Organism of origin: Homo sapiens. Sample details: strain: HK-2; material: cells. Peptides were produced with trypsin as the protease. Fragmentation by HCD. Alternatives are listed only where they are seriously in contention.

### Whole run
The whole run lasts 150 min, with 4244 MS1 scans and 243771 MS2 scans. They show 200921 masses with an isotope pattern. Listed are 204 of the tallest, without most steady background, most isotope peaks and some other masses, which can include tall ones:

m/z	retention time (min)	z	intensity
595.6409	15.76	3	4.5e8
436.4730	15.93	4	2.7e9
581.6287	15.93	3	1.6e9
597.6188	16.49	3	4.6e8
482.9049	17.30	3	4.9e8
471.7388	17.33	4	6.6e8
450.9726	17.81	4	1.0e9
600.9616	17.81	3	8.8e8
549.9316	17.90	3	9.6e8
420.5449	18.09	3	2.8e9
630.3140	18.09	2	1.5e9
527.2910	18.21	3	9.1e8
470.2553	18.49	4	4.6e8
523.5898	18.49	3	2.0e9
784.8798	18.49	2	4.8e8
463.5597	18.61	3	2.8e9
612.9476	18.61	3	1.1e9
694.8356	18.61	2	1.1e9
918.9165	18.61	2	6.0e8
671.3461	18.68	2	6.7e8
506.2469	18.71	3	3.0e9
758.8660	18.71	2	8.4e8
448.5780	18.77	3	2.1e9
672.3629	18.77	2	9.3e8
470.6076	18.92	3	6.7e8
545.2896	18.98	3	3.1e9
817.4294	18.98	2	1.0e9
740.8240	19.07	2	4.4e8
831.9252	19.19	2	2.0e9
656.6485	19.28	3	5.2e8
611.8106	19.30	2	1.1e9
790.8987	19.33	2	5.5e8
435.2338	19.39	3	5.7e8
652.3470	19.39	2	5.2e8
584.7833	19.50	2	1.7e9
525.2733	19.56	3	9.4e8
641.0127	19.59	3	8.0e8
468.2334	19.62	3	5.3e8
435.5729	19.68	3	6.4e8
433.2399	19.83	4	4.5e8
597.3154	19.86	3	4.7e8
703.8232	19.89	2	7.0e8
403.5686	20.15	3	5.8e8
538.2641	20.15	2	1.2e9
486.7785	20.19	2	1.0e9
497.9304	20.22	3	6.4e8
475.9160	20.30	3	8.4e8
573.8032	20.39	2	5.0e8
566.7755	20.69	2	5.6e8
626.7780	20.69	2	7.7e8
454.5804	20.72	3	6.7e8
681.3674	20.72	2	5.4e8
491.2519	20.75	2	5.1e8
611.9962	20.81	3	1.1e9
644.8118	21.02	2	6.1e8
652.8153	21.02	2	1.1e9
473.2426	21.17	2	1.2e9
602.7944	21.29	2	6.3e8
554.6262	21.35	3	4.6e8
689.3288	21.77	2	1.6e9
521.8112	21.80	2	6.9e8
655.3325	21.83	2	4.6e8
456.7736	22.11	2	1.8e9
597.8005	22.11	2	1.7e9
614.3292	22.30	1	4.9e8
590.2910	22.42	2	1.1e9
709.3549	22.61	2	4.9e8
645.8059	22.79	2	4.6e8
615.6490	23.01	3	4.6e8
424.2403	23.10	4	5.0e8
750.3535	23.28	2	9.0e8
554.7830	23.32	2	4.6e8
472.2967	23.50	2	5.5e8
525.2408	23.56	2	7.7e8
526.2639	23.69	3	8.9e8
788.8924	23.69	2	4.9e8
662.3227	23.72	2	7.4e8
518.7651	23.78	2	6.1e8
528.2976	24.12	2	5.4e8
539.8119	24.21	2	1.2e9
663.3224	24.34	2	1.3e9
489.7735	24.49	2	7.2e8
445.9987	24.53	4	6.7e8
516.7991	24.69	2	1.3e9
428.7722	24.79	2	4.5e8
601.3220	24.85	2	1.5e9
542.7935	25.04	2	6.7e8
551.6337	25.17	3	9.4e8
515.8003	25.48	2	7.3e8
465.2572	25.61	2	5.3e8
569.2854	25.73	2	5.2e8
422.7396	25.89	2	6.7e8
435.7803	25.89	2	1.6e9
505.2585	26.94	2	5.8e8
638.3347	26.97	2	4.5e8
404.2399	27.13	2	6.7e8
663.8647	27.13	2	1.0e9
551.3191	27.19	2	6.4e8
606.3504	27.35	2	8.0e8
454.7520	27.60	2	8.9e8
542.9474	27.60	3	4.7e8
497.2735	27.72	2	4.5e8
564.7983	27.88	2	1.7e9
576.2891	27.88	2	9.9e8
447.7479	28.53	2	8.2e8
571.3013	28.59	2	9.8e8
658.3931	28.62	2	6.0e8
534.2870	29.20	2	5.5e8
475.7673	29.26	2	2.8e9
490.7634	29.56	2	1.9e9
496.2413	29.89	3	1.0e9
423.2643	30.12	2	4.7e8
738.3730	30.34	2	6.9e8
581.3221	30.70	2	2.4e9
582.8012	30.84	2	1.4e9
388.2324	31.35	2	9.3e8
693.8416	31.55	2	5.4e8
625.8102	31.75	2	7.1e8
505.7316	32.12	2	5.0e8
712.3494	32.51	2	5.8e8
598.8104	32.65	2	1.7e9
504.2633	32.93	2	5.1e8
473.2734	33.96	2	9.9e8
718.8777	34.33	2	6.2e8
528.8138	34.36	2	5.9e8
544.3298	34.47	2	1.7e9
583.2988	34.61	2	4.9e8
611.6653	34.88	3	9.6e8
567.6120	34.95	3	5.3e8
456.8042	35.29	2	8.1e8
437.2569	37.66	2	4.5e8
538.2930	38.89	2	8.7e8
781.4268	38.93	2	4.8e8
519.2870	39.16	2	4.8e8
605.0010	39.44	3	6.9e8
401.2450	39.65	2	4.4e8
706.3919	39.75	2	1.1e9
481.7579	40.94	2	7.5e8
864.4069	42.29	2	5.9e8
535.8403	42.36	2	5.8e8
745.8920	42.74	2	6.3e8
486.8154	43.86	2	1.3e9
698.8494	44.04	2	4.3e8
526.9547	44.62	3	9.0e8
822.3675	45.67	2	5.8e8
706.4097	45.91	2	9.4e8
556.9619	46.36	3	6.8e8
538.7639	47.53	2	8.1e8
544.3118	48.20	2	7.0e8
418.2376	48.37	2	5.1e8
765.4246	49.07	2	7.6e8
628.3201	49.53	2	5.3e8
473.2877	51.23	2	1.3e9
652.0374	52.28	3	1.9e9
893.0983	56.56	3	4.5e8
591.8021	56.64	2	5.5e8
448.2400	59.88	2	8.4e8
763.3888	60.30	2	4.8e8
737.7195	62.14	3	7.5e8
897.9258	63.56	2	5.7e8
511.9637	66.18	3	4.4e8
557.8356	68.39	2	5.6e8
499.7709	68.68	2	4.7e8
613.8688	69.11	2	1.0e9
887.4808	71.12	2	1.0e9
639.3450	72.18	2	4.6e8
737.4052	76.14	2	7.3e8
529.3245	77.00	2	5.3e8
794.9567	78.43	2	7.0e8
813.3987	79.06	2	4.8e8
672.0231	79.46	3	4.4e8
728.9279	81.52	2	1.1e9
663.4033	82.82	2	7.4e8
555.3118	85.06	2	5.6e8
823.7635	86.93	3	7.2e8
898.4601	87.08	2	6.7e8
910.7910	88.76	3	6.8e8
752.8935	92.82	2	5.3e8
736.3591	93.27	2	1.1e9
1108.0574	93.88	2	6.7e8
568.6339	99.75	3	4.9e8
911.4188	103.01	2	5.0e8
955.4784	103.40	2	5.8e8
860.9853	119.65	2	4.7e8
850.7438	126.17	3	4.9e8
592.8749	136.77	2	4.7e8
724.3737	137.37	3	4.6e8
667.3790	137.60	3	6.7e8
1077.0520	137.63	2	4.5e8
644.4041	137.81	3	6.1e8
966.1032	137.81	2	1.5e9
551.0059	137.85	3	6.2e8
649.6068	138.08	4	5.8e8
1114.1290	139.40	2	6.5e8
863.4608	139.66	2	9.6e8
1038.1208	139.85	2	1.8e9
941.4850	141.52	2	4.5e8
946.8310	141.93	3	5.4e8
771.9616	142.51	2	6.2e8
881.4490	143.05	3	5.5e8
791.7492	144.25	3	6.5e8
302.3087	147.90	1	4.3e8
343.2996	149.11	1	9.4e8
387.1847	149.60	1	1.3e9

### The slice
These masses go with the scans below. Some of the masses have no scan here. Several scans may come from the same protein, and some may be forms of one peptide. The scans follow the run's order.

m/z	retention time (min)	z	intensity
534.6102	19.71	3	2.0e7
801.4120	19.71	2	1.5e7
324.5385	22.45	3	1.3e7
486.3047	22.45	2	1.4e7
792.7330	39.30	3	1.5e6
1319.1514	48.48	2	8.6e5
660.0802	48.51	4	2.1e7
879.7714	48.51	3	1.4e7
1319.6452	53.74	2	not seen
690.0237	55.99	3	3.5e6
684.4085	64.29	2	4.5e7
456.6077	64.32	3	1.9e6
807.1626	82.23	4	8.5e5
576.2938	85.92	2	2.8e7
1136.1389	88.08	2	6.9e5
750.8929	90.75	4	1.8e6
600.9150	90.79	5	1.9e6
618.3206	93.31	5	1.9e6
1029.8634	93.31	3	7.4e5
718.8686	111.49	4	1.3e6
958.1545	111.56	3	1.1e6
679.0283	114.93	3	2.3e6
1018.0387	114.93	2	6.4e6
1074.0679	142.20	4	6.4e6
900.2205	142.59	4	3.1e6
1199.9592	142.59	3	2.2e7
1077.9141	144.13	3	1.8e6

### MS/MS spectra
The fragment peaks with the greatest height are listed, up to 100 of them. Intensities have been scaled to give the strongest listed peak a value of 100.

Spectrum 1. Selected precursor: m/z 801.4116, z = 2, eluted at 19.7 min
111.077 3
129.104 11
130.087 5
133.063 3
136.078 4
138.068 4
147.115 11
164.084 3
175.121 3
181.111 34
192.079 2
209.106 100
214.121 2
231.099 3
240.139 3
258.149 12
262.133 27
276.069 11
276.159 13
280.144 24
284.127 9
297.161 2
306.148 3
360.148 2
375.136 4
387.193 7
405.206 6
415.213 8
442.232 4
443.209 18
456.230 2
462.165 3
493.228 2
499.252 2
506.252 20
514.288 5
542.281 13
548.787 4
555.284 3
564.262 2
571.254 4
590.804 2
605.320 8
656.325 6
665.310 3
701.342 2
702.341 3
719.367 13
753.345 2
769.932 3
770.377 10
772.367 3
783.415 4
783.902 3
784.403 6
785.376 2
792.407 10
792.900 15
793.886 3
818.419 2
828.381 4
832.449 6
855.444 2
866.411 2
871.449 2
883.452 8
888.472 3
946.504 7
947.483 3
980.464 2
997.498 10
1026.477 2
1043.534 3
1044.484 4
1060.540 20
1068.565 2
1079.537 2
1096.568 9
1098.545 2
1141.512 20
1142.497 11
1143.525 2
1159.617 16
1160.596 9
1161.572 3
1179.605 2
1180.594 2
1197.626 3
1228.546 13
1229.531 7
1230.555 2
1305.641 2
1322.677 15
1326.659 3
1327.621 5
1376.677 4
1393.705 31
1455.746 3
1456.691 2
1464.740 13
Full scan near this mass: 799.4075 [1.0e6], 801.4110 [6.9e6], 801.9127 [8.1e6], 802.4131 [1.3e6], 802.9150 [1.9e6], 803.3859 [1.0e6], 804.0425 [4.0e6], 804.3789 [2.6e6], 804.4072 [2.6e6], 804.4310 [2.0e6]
Leading candidate: HAAYVNNLNVTEEK
Estimated confidence: 99%
Peak assignments: 129.104 [y1-H2O], 130.087 [y1-NH3], 136.078 [Imm-Y], 147.115 [y1], 181.111 [a2], 209.106 [b2], 214.121 [int VN], 231.099 [int TE], 258.149 [y2-H2O], 262.133 [b3-H2O], 276.159 [y2], 280.144 [b3], 306.148 [int AAY], 387.193 [y3-H2O], 405.206 [y3], 415.213 [a4], 442.232 [b8(2+)], 443.209 [b4], 499.252 [b9(2+)], 506.252 [y4], 514.288 [a5], 542.281 [b5], 548.787 [b10(2+)], 590.804 [b11-NH3(2+)], 605.320 [y5], 656.325 [b6], 702.341 [y6-NH3], 719.367 [y6], 753.345 [b7-NH3], 792.407 [precursor-H2O(2+)], 792.900 [precursor-NH3(2+)], 832.449 [y7], 883.452 [b8], 946.504 [y8], 980.464 [b9-NH3], 997.498 [b9], 1060.540 [y9], 1068.565 [a10], 1079.537 [b10-NH3], 1096.568 [b10], 1159.617 [y10], 1179.605 [b11-H2O], 1180.594 [b11-NH3], 1197.626 [b11], 1305.641 [y11-NH3], 1322.677 [y11], 1326.659 [b12], 1376.677 [y12-NH3], 1393.705 [y12], 1464.740 [y13]

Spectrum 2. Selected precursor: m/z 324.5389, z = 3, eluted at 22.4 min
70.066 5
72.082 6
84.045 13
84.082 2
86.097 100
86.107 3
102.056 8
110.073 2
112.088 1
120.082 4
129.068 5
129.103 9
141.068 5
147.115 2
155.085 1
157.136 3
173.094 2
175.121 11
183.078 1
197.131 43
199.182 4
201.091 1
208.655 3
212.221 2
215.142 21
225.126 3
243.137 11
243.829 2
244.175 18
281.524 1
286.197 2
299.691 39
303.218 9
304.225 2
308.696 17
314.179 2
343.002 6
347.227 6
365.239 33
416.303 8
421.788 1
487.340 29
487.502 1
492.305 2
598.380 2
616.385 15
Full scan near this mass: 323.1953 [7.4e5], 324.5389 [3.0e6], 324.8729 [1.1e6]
Leading candidate: ELLEAIKR
Estimated confidence: 99%
Peak assignments: 84.045 [Imm-E-H2O], 84.082 [Imm-K-NH3], 86.097 [Imm-L/I], 102.056 [a1], 112.088 [Imm-R-NH3], 173.094 [int EA-CO], 175.121 [y1], 183.078 [int EA-H2O], 201.091 [int EA], 208.655 [y3(2+)], 215.142 [a2], 225.126 [b2-H2O], 243.137 [b2], 243.829 [y6(3+)], 244.175 [y4(2+)], 281.524 [y7(3+)], 299.691 [y5-H2O(2+)], 303.218 [y2], 308.696 [y5(2+)], 365.239 [y6(2+)], 416.303 [y3], 487.340 [y4], 598.380 [y5-H2O], 616.385 [y5]

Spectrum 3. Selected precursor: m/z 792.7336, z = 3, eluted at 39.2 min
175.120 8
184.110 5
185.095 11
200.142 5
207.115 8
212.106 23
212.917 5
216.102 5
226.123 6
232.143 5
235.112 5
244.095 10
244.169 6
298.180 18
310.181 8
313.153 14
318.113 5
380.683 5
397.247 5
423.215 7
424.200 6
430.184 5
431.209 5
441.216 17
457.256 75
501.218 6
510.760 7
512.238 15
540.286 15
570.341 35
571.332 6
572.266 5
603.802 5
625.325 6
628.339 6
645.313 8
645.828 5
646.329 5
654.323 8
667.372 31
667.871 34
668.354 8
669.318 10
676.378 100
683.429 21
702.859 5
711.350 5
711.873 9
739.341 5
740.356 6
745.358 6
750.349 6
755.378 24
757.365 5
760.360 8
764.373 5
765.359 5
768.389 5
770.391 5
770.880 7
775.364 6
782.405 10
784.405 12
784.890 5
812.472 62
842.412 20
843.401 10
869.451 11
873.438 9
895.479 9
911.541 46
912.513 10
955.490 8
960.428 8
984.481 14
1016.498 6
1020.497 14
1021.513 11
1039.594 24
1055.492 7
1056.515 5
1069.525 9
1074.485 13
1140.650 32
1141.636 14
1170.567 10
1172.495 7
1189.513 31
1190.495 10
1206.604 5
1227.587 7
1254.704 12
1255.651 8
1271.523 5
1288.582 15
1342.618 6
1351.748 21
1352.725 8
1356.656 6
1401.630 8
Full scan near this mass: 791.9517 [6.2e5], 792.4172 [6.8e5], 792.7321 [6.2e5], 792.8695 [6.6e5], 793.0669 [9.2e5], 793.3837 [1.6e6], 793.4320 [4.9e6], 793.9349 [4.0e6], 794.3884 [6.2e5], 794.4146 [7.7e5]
Leading candidate: GGGHINHSIFWTNLSPNGGGEPK
Estimated confidence: 90%
Peak assignments: 244.169 [y2], 380.683 [b8(2+)], 510.760 [b10(2+)], 603.802 [b11(2+)], 645.313 [b12-H2O(2+)], 654.323 [b12(2+)], 711.350 [b13(2+)], 755.378 [y8], 760.360 [b8], 842.412 [y9], 873.438 [b9], 955.490 [y10], 1020.497 [b10], 1069.525 [y11], 1170.567 [y12], 1206.604 [b11], 1356.656 [y13]

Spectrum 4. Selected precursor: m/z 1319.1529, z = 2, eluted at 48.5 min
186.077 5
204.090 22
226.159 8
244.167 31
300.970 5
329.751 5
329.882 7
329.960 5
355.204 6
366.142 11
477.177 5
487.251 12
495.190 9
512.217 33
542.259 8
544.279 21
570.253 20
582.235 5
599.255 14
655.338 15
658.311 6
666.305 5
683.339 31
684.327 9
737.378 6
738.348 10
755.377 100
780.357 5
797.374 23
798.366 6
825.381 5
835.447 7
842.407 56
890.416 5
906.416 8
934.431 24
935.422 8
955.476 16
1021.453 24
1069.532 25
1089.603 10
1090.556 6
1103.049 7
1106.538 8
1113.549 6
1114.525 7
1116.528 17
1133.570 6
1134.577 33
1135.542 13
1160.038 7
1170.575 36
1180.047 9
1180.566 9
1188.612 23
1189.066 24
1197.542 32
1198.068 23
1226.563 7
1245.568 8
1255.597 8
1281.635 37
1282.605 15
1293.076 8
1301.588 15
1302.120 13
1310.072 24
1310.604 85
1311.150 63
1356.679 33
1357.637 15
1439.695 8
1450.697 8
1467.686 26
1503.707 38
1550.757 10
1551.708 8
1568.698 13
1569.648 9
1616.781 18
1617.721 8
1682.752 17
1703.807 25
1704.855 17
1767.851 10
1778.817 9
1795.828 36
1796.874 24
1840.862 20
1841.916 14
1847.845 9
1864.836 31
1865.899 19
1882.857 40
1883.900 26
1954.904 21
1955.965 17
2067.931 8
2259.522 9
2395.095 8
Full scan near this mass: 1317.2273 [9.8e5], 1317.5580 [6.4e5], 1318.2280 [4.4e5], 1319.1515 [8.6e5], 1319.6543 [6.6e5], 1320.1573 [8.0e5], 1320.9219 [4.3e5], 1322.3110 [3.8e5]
Compared with scan 3, this peptide measures about 261.11 Da heavier. Recurring here: scan 3's y2, y8, y9, y10, y11, y12 and y13. Moved by the same mass: that scan's b8 to 1021.453 (b10 here), b10 to 1281.635 (b12 here), b11 to 1467.686 (b13 here).
Leading candidate: FNGGGHINHSIFWTNLSPNGGGEPK
Estimated confidence: 99%
Peak assignments: 244.167 [y2], 355.204 [y3-H2O], 487.251 [y5], 544.279 [y6], 570.253 [b6], 658.311 [y7], 666.305 [b7-NH3], 683.339 [b7], 738.348 [y8-NH3], 755.377 [y8], 780.357 [b8-NH3], 797.374 [b8], 825.381 [y9-NH3], 842.407 [y9], 934.431 [b9], 955.476 [y10], 1021.453 [b10], 1069.532 [y11], 1103.049 [y20(2+)], 1116.528 [b11-H2O], 1170.575 [y12], 1180.047 [y23-NH3(2+)], 1197.542 [b23(2+)], 1281.635 [b12], 1310.604 [precursor-NH3(2+)], 1356.679 [y13], 1439.695 [a13], 1467.686 [b13], 1503.707 [y14], 1550.757 [b14-H2O], 1551.708 [b14-NH3], 1616.781 [y15], 1682.752 [b15], 1703.807 [y16], 1778.817 [b16-NH3], 1840.862 [y17], 1865.899 [b17-NH3], 1954.904 [y18]

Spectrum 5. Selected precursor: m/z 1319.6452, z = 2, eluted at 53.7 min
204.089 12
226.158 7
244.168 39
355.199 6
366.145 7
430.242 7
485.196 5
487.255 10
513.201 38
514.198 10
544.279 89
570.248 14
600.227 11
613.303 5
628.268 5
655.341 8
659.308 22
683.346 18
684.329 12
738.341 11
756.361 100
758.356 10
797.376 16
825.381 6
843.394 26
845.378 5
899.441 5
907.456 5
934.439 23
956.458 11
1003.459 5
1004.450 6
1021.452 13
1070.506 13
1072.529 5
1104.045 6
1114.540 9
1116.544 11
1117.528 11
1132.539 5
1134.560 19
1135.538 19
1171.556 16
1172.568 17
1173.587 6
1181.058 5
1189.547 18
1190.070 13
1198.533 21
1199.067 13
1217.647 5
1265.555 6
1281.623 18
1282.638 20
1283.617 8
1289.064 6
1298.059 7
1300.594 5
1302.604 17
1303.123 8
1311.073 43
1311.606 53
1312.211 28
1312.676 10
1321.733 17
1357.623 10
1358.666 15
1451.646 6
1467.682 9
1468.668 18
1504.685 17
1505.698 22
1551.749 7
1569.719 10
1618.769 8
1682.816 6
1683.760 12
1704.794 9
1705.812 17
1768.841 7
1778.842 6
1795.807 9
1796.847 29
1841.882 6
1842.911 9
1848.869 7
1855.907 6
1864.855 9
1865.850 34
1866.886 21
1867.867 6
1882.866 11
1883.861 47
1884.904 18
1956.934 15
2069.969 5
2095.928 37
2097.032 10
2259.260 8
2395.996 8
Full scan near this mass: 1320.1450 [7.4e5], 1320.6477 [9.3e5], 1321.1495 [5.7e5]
Against scan 4, the neutral mass is about 0.98 Da heavier. Recurring here: that scan's b8, b9, b10, b12, b13, y2, y5 and y6. Shifted by that mass: scan 4's y7 to 659.308, y8 to 756.361, y9 to 843.394, y10 to 956.458, y11 to 1070.506.
Leading candidate: FNGGGHINHSIFWTNLSPN(+0.98)GGGEPK
Estimated confidence: 99%
Peak assignments: 226.158 [y2-H2O], 244.168 [y2], 355.199 [y3-H2O], 487.255 [y5], 513.201 [int PN(+0.98)GGGE], 544.279 [y6], 570.248 [b6], 659.308 [y7], 738.341 [y8-H2O], 756.361 [y8], 797.376 [b8], 825.381 [y9-H2O], 843.394 [y9], 934.439 [b9], 956.458 [y10], 1003.459 [b10-H2O], 1004.450 [b10-NH3], 1021.452 [b10], 1070.506 [y11], 1116.544 [b11-H2O], 1117.528 [b11-NH3], 1134.560 [b11], 1171.556 [y12], 1172.568 [y12+i], 1189.547 [b23-NH3(2+)], 1281.623 [b12], 1357.623 [y13], 1467.682 [b13], 1504.685 [y14], 1505.698 [y14+i], 1551.749 [b14-NH3], 1682.816 [b15], 1704.794 [y16], 1778.842 [b16-NH3], 1841.882 [y17], 1864.855 [b17-H2O], 1865.850 [b17-NH3], 1882.866 [b17]

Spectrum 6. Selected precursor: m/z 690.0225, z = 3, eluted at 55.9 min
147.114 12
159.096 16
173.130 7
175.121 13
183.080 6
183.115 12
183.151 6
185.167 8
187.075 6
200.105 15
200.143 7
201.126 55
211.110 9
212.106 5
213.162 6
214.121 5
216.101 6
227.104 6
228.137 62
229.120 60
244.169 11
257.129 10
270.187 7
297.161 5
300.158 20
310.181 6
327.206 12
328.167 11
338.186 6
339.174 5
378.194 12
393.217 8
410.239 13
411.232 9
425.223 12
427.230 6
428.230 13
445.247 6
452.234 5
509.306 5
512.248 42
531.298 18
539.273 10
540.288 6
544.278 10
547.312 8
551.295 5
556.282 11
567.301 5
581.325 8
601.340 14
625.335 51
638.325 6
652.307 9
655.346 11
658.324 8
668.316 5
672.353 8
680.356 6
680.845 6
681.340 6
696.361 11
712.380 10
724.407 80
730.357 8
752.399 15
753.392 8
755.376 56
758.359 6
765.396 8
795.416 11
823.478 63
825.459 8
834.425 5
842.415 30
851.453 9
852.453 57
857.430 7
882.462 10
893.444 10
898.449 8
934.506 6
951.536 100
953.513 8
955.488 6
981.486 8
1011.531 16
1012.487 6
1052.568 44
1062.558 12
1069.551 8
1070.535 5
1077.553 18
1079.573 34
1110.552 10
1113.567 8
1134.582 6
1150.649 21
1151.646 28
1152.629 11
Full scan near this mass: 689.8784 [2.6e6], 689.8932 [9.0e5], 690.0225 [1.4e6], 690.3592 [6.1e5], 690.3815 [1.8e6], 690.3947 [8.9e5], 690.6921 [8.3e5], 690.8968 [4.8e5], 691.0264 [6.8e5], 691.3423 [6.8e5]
Against scan 3, the neutral mass is about 308.13 Da lighter. Shared peaks include scan 3's y2, y8, y9 and y10. Moved by the same mass: that scan's b8 to 452.234 (b4 here), b10 to 712.380 (b6 here).
Leading candidate: INHSIFWTNLSPNGGGEPK
Estimated confidence: 99%
Peak assignments: 147.114 [y1], 159.096 [Imm-W], 200.143 [a2], 211.110 [b2-NH3], 228.137 [b2], 244.169 [y2], 378.194 [y8(2+)], 452.234 [b4], 544.278 [y6], 547.312 [b5-H2O], 658.324 [y7], 712.380 [b6], 755.376 [y8], 842.415 [y9], 898.449 [b7], 955.488 [y10], 981.486 [b8-H2O], 1069.551 [y11], 1113.567 [b9]

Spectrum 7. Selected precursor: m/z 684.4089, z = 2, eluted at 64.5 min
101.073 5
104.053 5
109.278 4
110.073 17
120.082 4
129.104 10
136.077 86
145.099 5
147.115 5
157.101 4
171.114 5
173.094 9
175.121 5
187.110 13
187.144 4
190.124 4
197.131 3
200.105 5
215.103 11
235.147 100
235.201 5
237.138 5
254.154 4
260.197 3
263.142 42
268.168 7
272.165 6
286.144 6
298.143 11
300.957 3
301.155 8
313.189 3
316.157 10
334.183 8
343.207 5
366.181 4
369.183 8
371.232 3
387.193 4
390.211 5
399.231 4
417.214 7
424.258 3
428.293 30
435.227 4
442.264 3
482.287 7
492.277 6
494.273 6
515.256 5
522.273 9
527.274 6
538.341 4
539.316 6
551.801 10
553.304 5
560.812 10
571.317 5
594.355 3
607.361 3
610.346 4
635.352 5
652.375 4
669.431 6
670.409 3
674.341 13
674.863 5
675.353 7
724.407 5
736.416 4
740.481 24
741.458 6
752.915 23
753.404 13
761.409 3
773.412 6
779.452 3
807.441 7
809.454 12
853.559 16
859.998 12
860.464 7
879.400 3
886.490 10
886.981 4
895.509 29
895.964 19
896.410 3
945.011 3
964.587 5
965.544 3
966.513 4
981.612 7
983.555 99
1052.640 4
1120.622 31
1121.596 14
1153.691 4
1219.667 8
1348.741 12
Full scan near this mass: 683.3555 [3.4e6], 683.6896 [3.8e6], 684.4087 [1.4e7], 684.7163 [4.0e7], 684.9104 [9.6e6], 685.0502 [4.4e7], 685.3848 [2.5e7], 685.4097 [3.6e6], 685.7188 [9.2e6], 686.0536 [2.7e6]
Leading candidate: DVTAQIALQPALK
Estimated confidence: 99%
Peak assignments: 101.073 [Imm-Q], 129.104 [y1-H2O], 147.115 [y1], 187.110 [a2], 215.103 [b2], 260.197 [y2], 298.143 [b3-H2O], 316.157 [b3], 369.183 [b4-H2O], 387.193 [b4], 428.293 [y4], 515.256 [b5], 539.316 [y5-NH3], 669.431 [y6], 740.481 [y7], 853.559 [y8], 964.587 [y9-NH3], 981.612 [y9], 1052.640 [y10], 1153.691 [y11]

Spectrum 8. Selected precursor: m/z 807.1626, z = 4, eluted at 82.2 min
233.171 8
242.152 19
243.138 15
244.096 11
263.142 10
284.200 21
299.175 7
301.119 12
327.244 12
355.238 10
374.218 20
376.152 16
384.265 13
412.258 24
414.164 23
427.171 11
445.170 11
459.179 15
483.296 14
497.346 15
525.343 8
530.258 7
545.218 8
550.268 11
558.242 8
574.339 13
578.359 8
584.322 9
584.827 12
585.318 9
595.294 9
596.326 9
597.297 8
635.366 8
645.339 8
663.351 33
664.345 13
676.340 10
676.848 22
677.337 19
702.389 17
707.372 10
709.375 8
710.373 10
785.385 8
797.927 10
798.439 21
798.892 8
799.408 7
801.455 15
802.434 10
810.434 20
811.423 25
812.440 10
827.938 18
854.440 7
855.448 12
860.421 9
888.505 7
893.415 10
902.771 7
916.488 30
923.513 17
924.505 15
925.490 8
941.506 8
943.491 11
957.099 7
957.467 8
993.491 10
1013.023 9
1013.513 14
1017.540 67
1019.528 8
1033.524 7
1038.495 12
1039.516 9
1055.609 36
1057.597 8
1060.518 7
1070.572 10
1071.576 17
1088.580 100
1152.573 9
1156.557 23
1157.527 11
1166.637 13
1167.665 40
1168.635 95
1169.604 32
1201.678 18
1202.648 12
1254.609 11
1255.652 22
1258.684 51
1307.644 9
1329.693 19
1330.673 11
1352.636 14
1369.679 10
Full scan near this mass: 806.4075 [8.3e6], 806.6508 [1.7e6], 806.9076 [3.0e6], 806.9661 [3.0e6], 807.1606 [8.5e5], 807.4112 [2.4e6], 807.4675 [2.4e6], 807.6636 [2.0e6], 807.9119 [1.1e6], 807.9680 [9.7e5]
Leading candidate: HSLPDLPYDYGALEPHIN(+0.98)AQIMQLHHSK
Estimated confidence: 35%
Alternatives: HSLPDLPYDYGALEPHINAQ(+0.98)IMQLHHSK, 10%; HSLPDLPYDYGALEPHINAQIMQ(+0.98)LHHSK, 5%
Peak assignments (best match): 550.268 [b5], 595.294 [y15(3+)], 645.339 [b6-H2O], 663.351 [b6], 827.938 [y14(2+)], 1013.023 [y18(2+)], 1038.495 [b9], 1307.644 [y11], 1329.693 [y23-H2O(2+)]

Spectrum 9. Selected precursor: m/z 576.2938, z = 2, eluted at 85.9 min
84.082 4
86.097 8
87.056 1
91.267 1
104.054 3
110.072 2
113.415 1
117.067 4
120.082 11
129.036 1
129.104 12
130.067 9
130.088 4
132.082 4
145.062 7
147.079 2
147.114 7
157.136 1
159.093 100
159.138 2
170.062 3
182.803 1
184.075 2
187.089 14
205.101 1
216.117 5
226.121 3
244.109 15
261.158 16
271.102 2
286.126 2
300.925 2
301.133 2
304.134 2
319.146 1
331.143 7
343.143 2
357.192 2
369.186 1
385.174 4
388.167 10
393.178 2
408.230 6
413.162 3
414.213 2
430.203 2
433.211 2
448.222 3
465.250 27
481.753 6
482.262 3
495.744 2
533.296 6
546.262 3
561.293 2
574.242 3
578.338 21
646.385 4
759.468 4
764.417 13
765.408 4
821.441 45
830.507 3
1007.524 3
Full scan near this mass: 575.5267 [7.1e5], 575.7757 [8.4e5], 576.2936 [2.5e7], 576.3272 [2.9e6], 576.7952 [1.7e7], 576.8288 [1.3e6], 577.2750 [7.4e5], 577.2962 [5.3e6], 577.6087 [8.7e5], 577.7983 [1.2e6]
Leading candidate: SGWGWLGFNK
Estimated confidence: 99%
Peak assignments: 84.082 [Imm-K-NH3], 86.097 [Imm-L/I], 87.056 [Imm-N], 117.067 [a2], 120.082 [Imm-F], 129.104 [y1-H2O], 130.088 [y1-NH3], 145.062 [b2], 147.114 [y1], 159.093 [Imm-W], 205.101 [int GF], 216.117 [int GW-CO], 244.109 [int GW], 261.158 [y2], 301.133 [int GWG], 319.146 [int GFN], 331.143 [b3], 388.167 [b4], 408.230 [y3], 448.222 [y4-NH3], 465.250 [y4], 495.744 [y8-NH3(2+)], 574.242 [b5], 578.338 [y5], 764.417 [y6], 821.441 [y7], 1007.524 [y8]

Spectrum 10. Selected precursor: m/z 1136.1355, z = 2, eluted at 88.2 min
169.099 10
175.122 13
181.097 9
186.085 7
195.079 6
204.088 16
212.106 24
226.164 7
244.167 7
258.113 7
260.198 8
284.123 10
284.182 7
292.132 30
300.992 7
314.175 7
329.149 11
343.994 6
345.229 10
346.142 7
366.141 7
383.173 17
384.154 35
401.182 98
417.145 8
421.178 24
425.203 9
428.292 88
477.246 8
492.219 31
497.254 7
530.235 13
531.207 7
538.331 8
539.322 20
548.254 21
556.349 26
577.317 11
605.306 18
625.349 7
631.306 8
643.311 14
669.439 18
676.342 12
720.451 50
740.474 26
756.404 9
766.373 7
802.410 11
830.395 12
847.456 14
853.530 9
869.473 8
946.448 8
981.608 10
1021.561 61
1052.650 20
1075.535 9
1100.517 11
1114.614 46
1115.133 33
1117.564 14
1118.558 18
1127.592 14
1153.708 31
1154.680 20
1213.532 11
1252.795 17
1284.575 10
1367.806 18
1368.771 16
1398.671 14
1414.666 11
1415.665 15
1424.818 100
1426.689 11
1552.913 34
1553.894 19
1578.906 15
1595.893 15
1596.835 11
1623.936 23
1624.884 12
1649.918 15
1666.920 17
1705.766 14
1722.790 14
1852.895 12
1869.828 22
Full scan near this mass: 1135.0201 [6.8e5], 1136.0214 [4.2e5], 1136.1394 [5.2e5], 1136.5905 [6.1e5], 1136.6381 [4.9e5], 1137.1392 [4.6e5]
Against scan 7, the neutral mass is about 903.45 Da heavier. The peaks in common include scan 7's y2, y4, y6, y7, y9, y10 and y11. Shifted by that mass: scan 7's b2 to 1118.558 (b10 here).
Leading candidate: YQEALAK(+43.01)GDVTAQIALQPALK
Estimated confidence: 90%
Peak assignments: 260.198 [y2], 292.132 [b2], 314.175 [int EAL], 329.149 [int QEA], 421.178 [b3], 428.292 [y4], 492.219 [b4], 539.322 [y5-NH3], 556.349 [y5], 605.306 [b5], 669.439 [y6], 676.342 [b6], 740.474 [y7], 830.395 [b7-NH3], 981.608 [y9], 1052.650 [y10], 1118.558 [b10], 1127.592 [precursor-NH3(2+)], 1153.708 [y11], 1252.795 [y12], 1367.806 [y13], 1424.818 [y14], 1578.906 [y15-NH3], 1595.893 [y15], 1649.918 [y16-NH3]

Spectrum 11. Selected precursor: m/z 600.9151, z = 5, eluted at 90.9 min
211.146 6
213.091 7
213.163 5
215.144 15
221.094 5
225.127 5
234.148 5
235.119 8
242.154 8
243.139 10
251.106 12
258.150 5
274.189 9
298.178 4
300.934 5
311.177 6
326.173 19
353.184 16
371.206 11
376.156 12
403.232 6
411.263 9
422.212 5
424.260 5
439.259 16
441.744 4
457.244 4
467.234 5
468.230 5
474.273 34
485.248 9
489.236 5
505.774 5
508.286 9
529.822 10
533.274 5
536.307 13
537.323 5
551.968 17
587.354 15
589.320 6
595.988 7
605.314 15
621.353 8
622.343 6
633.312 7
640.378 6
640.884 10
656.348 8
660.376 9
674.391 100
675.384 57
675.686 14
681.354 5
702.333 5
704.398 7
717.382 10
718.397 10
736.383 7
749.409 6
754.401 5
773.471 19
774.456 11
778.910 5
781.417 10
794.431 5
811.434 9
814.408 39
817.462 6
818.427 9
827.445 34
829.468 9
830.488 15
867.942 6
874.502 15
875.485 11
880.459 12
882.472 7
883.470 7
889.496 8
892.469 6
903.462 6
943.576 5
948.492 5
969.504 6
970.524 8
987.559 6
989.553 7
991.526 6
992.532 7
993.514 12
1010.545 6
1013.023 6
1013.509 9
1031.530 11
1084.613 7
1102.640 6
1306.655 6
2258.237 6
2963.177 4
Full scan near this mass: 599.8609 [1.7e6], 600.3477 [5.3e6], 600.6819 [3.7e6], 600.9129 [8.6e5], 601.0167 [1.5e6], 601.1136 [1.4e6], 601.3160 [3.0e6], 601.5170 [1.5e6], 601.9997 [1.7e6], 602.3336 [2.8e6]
Leading candidate: LPDLPYDYGALEPHINAQIMQLHHSK
Estimated confidence: 99%
Peak assignments: 211.146 [b2], 234.148 [y2], 242.154 [int GAL], 298.178 [a3], 311.177 [y5(2+)], 326.173 [b3], 371.206 [y3], 411.263 [a4], 439.259 [b4], 489.236 [int DLPY], 536.307 [b5], 551.968 [y14(3+)], 621.353 [y5], 656.348 [y17(3+)], 681.354 [b6-H2O], 749.409 [y6], 778.910 [y13(2+)], 814.408 [b7], 818.427 [y14-H2O(2+)], 827.445 [y14(2+)], 880.459 [y7], 892.469 [y23(3+)], 948.492 [y16(2+)], 993.514 [y8], 1306.655 [y11]

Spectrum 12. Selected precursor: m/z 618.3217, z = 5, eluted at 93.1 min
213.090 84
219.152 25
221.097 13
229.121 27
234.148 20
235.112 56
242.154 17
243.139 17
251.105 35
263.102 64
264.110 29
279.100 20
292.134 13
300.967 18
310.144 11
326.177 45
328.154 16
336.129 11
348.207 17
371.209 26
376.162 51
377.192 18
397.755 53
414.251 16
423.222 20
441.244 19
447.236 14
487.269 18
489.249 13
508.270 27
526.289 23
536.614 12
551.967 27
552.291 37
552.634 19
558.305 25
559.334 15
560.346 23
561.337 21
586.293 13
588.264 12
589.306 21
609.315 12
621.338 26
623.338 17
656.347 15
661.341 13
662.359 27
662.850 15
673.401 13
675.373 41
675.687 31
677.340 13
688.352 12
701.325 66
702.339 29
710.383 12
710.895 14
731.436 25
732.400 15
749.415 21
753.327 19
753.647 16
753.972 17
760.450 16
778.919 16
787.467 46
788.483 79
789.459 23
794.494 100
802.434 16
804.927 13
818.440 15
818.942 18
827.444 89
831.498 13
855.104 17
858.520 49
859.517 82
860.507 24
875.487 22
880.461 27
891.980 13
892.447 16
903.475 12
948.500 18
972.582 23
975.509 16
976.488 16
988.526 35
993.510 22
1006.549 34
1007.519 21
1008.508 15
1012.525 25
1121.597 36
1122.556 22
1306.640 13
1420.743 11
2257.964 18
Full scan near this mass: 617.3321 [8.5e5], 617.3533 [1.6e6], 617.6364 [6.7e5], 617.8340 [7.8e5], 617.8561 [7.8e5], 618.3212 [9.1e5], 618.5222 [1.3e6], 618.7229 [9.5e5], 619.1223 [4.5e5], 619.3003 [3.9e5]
Relative to scan 11, the neutral mass is about 87.03 Da heavier. Shared peaks include that scan's y6, y7, y8, y13(2+), y14(2+), y14(3+), y16(2+) and y17(3+). Moved by the same mass: that scan's b4 to 526.289 (b5 here), b5 to 623.338 (b6 here).
Leading candidate: SLPDLPYDYGALEPHINAQIMQLHHSK
Estimated confidence: 99%
Peak assignments: 234.148 [y2], 348.207 [int PHI], 371.209 [y3], 508.270 [y4], 526.289 [b5], 551.967 [y14(3+)], 552.291 [y9-H2O(2+)], 586.293 [int PDLPY], 621.338 [y5], 623.338 [b6], 656.347 [y17(3+)], 661.341 [int PHINAQ], 710.383 [y12(2+)], 749.415 [y6], 778.919 [y13(2+)], 818.440 [y14-H2O(2+)], 818.942 [y14-NH3(2+)], 827.444 [y14(2+)], 880.461 [y7], 891.980 [y15(2+)], 892.447 [y23(3+)], 948.500 [y16(2+)], 975.509 [y8-H2O], 976.488 [y8-NH3], 993.510 [y8], 1012.525 [y18(2+)], 1121.597 [y9]

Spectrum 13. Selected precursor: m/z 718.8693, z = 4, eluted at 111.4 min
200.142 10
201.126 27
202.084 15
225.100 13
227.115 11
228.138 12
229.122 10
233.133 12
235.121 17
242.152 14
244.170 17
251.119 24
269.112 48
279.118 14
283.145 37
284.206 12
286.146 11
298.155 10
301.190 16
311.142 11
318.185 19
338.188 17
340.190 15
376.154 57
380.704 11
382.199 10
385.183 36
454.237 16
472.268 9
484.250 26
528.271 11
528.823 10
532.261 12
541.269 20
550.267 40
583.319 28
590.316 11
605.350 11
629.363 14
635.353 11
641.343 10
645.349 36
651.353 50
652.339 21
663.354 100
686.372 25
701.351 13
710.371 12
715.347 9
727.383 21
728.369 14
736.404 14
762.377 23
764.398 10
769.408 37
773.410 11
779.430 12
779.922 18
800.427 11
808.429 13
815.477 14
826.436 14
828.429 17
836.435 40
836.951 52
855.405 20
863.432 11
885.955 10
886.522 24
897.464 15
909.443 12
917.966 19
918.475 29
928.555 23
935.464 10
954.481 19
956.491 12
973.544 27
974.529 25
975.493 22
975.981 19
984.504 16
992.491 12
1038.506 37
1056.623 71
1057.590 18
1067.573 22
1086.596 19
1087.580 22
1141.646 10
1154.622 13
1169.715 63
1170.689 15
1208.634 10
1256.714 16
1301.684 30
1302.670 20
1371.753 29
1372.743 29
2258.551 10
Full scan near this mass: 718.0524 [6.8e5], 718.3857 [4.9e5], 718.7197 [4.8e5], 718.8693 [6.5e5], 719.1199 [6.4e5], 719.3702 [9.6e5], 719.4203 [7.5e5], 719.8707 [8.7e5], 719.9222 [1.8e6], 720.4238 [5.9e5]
Leading candidate: HSLPDLPYDYGALEPHINAQIMQLH
Estimated confidence: 99%
Peak assignments: 225.100 [b2], 242.152 [int GAL], 338.188 [b3], 340.190 [int LEP], 376.154 [int PYD], 380.704 [b7(2+)], 528.271 [y4], 532.261 [b5-H2O], 550.267 [b5], 635.353 [a6], 641.343 [y5], 645.349 [b6-H2O], 651.353 [y11(2+)], 663.354 [b6], 769.408 [y6], 836.435 [y15(2+)], 909.443 [y16-NH3(2+)], 917.966 [y16(2+)], 918.475 [y16(2+)+i], 954.481 [y8], 975.493 [y17(2+)], 1038.506 [b9], 1067.573 [y9], 1301.684 [y11]

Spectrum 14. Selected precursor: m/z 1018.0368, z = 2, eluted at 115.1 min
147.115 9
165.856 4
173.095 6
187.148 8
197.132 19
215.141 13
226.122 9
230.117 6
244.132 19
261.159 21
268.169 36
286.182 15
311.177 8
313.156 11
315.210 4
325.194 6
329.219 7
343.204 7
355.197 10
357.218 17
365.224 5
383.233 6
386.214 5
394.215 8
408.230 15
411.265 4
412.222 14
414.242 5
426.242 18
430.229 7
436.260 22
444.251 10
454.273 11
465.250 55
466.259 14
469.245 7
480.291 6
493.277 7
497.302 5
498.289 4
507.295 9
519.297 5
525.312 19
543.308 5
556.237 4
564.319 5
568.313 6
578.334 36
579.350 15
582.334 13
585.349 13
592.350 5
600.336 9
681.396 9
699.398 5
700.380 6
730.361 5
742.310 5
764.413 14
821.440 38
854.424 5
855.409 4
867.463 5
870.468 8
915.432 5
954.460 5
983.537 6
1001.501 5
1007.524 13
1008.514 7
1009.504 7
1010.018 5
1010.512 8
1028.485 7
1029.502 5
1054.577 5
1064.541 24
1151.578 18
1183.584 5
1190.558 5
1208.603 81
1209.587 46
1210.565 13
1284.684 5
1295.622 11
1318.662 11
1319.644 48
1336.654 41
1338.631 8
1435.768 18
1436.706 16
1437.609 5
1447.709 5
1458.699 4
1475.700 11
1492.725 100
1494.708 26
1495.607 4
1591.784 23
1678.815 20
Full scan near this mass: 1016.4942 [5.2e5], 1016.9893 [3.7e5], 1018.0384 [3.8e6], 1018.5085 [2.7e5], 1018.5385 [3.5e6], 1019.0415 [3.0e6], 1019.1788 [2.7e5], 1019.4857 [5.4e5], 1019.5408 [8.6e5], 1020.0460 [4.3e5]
Relative to scan 9, this peptide measures about 883.49 Da heavier. The peaks in common include that scan's y1, y2, y3, y4, y5, y6, y7 and y8.
Leading candidate: LTAASVGVQGSGWGWLGFNK
Estimated confidence: 99%
Peak assignments: 147.115 [y1], 173.095 [int TA], 187.148 [a2], 197.132 [b2-H2O], 215.141 [b2], 230.117 [int AAS], 244.132 [y2-NH3], 261.159 [y2], 268.169 [b3-H2O], 286.182 [b3], 329.219 [a4], 357.218 [b4], 408.230 [y3], 426.242 [b5-H2O], 444.251 [b5], 465.250 [y4], 525.312 [b6-H2O], 543.308 [b6], 578.334 [y5], 582.334 [b7-H2O], 600.336 [b7], 681.396 [b8-H2O], 699.398 [b8], 764.413 [y6], 821.440 [y7], 867.463 [b10-NH3], 1007.524 [y8], 1009.504 [precursor-NH3(2+)], 1010.512 [b12-H2O], 1064.541 [y9], 1151.578 [y10], 1190.558 [y11-H2O], 1208.603 [y11], 1318.662 [y12-H2O], 1319.644 [y12-NH3], 1336.654 [y12], 1475.700 [y14-NH3], 1492.725 [y14], 1591.784 [y15], 1678.815 [y16]

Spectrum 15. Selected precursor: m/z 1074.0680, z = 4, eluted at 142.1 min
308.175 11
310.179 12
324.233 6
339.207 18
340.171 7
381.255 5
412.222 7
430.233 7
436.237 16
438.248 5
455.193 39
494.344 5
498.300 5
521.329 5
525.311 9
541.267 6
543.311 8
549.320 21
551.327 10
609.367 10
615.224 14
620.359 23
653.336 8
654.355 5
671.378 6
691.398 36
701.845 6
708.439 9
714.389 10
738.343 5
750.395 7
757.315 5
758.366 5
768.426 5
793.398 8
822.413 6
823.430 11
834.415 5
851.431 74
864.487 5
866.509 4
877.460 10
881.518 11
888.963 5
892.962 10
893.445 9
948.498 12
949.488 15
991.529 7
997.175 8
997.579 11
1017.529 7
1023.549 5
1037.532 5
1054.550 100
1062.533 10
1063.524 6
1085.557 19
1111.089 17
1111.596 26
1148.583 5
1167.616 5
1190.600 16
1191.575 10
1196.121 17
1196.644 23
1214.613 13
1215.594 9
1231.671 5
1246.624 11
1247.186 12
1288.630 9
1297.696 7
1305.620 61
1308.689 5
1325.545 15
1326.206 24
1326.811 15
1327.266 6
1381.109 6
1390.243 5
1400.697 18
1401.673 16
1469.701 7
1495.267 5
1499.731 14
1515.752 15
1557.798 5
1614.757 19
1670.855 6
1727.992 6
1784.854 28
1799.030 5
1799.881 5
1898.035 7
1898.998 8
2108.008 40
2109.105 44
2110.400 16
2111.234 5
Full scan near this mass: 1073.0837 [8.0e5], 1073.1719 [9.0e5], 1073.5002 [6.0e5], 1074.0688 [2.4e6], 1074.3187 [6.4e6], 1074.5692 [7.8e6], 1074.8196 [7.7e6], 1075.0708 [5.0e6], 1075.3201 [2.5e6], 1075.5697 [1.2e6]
Leading candidate: GHLQIAAC(+57.02)PNQDPLQGTTGLIPLLGIDVWEHAYYLQYK
Estimated confidence: 99%
Peak assignments: 308.175 [b3], 310.179 [y2], 324.233 [int LIP], 339.207 [int PLQ], 381.255 [int GLIP], 436.237 [b4], 438.248 [y3], 455.193 [int PNQD], 521.329 [a5], 549.320 [b5], 551.327 [y4], 609.367 [int PLLGID], 620.359 [b6], 691.398 [b7], 701.845 [b13(2+)], 714.389 [y5], 758.366 [b14(2+)], 822.413 [b15(2+)], 823.430 [a8], 834.415 [b8-NH3], 851.431 [b8], 877.460 [y6], 892.962 [y14(2+)], 948.498 [y7], 949.488 [y15(2+)], 1054.550 [y17(2+)], 1062.533 [b10], 1085.557 [y8], 1111.089 [y18(2+)], 1111.596 [y18(2+)+i], 1167.616 [y19(2+)], 1190.600 [b11], 1214.613 [y9], 1305.620 [b12], 1400.697 [y10], 1499.731 [y11], 1515.752 [b14], 1614.757 [y12], 1784.854 [y14]

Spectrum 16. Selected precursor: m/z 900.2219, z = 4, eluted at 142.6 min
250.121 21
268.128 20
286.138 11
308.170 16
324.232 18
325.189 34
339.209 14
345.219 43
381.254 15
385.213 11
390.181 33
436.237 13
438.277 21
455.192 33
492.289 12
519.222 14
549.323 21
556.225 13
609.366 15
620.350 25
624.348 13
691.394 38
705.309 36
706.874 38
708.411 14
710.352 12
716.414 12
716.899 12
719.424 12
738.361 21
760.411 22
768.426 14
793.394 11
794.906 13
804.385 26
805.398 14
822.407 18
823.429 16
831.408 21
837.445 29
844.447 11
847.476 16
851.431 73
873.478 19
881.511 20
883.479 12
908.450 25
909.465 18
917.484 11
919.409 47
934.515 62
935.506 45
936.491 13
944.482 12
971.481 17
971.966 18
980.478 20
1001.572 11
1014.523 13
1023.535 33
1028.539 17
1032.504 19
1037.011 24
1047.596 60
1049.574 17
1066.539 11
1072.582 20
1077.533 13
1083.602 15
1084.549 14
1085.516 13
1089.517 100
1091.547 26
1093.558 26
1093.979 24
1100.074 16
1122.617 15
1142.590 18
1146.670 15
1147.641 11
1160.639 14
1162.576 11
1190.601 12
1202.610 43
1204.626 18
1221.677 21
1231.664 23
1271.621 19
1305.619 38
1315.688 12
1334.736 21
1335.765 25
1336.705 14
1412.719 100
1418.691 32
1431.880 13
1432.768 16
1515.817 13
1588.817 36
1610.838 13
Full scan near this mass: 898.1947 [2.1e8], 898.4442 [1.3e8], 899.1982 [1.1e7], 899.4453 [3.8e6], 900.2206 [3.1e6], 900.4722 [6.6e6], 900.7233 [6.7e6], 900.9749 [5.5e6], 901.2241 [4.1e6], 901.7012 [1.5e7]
Compared with scan 15, this peptide measures about 695.38 Da lighter. The peaks in common include that scan's b4, b5, b6, b7, b8, b11, b12 and b15(2+). Shifted by that mass, divided by the ion's charge: scan 15's y8 to 390.181 (y3 here), y9 to 519.222 (y4 here), y10 to 705.309 (y5 here), y17(2+) to 706.874 (y12(2+) here).
Leading candidate: GHLQIAAC(+57.02)PNQDPLQGTTGLIPLLGIDVWEHAY
Estimated confidence: 99%
Peak assignments: 308.170 [b3], 324.232 [int LIP], 339.209 [int PLQ], 381.254 [int GLIP], 385.213 [int GIDV], 390.181 [y3], 436.237 [b4], 455.192 [int PNQD], 519.222 [y4], 549.323 [b5], 609.366 [int PLLGID], 620.350 [b6], 691.394 [b7], 705.309 [y5], 706.874 [y12(2+)], 804.385 [y6], 822.407 [b15(2+)], 823.429 [a8], 851.431 [b8], 919.409 [y7], 971.481 [b19-H2O(2+)], 971.966 [b19-NH3(2+)], 980.478 [b19(2+)], 1032.504 [y8], 1037.011 [b20(2+)], 1084.549 [b21-H2O(2+)], 1089.517 [y9], 1093.558 [b21(2+)], 1190.601 [b11], 1202.610 [y10], 1204.626 [y22(2+)], 1305.619 [b12], 1315.688 [y11], 1412.719 [y12]

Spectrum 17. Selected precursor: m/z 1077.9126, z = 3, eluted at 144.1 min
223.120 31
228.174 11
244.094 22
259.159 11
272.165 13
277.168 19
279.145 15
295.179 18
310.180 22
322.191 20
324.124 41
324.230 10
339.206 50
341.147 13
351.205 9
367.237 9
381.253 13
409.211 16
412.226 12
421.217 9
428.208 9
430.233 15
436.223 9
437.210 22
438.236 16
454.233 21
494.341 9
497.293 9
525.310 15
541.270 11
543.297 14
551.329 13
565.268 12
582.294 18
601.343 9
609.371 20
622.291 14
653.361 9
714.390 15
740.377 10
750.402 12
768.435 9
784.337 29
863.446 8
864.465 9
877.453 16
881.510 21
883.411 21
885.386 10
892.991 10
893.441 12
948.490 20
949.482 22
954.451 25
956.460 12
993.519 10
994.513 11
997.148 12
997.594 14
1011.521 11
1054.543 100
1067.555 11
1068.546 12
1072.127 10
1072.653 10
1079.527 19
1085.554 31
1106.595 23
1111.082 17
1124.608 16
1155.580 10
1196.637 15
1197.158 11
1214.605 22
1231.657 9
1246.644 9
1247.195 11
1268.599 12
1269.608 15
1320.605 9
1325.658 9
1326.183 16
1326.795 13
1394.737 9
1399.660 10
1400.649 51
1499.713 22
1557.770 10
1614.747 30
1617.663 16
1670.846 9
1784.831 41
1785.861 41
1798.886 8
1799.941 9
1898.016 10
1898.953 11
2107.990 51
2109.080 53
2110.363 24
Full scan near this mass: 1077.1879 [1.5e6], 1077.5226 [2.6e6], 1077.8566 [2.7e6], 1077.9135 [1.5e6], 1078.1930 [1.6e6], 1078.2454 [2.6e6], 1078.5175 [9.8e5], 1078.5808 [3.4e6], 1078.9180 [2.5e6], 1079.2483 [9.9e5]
Compared with scan 15, this peptide measures about 1061.53 Da lighter. The peaks in common include scan 15's y8, y9, y11, y12, y14, y15(2+), y17(2+) and y18(2+). Moved by the same mass: scan 15's b12 to 244.094 (b2 here), b14 to 454.233 (b4 here).
Leading candidate: QDPLQGTTGLIPLLGIDVWEHAYYLQYK
Estimated confidence: 99%
Peak assignments: 244.094 [b2], 310.180 [y2], 324.124 [b3-NH3], 324.230 [int LIP], 339.206 [int PLQ], 341.147 [b3], 381.253 [int GLIP], 421.217 [y3-NH3], 436.223 [b4-H2O], 437.210 [b4-NH3], 438.236 [y3], 454.233 [b4], 551.329 [y4], 565.268 [b5-NH3], 582.294 [b5], 622.291 [b6-NH3], 714.390 [y5], 740.377 [b7], 877.453 [y6], 948.490 [y7], 949.482 [y15(2+)], 993.519 [b10-H2O], 994.513 [b10-H2O+i], 1011.521 [b10], 1054.543 [y17(2+)], 1085.554 [y8], 1106.595 [b11-H2O], 1111.082 [y18(2+)], 1124.608 [b11], 1214.605 [y9], 1246.644 [y21(2+)], 1400.649 [y10], 1499.713 [y11], 1614.747 [y12], 1784.831 [y14]

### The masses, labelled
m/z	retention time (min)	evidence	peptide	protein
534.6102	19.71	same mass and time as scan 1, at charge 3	HAAYVNNLNVTEEK	SOD2
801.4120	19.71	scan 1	HAAYVNNLNVTEEK	SOD2
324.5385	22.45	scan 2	ELLEAIKR	SOD2
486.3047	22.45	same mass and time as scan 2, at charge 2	ELLEAIKR	SOD2
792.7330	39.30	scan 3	GGGHINHSIFWTNLSPNGGGEPK	SOD2
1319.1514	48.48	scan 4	FNGGGHINHSIFWTNLSPNGGGEPK	SOD2
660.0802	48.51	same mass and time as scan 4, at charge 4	FNGGGHINHSIFWTNLSPNGGGEPK	SOD2
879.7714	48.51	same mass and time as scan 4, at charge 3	FNGGGHINHSIFWTNLSPNGGGEPK	SOD2
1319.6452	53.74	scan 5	FNGGGHINHSIFWTNLSPN(+0.98)GGGEPK	SOD2
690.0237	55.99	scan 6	INHSIFWTNLSPNGGGEPK	SOD2
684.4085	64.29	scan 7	DVTAQIALQPALK	SOD2
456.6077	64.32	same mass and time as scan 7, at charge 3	DVTAQIALQPALK	SOD2
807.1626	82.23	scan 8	HSLPDLPYDYGALEPHIN(+0.98)AQIMQLHHSK (only a guess)	SOD2, if the peptide is right
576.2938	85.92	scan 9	SGWGWLGFNK	SOD2
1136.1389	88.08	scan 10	YQEALAK(+43.01)GDVTAQIALQPALK	SOD2
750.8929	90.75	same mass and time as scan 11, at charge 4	LPDLPYDYGALEPHINAQIMQLHHSK	SOD2
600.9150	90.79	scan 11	LPDLPYDYGALEPHINAQIMQLHHSK	SOD2
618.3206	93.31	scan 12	SLPDLPYDYGALEPHINAQIMQLHHSK	SOD2
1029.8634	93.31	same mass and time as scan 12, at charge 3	SLPDLPYDYGALEPHINAQIMQLHHSK	SOD2
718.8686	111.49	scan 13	HSLPDLPYDYGALEPHINAQIMQLH	SOD2
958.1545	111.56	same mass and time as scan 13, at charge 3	HSLPDLPYDYGALEPHINAQIMQLH	SOD2
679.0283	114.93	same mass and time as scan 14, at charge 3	LTAASVGVQGSGWGWLGFNK	SOD2
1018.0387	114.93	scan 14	LTAASVGVQGSGWGWLGFNK	SOD2
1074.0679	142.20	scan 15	GHLQIAAC(+57.02)PNQDPLQGTTGLIPLLGIDVWEHAYYLQYK	SOD2
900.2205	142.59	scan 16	GHLQIAAC(+57.02)PNQDPLQGTTGLIPLLGIDVWEHAY	SOD2
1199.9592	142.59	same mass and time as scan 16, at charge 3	GHLQIAAC(+57.02)PNQDPLQGTTGLIPLLGIDVWEHAY	SOD2
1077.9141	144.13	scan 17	QDPLQGTTGLIPLLGIDVWEHAYYLQYK	SOD2

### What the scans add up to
- Scans 1, 2, 3, 4, 5, 6, 7, 9, 10, 11, 12, 13, 14, 15, 16 and 17: 15 peptides of Superoxide dismutase [Mn], mitochondrial (SOD2, P04179). These scans cover residues 26-53, 55-114, 116-123, 135-154 and 157-194 of its 222 residues. Scan 8 may belong here too.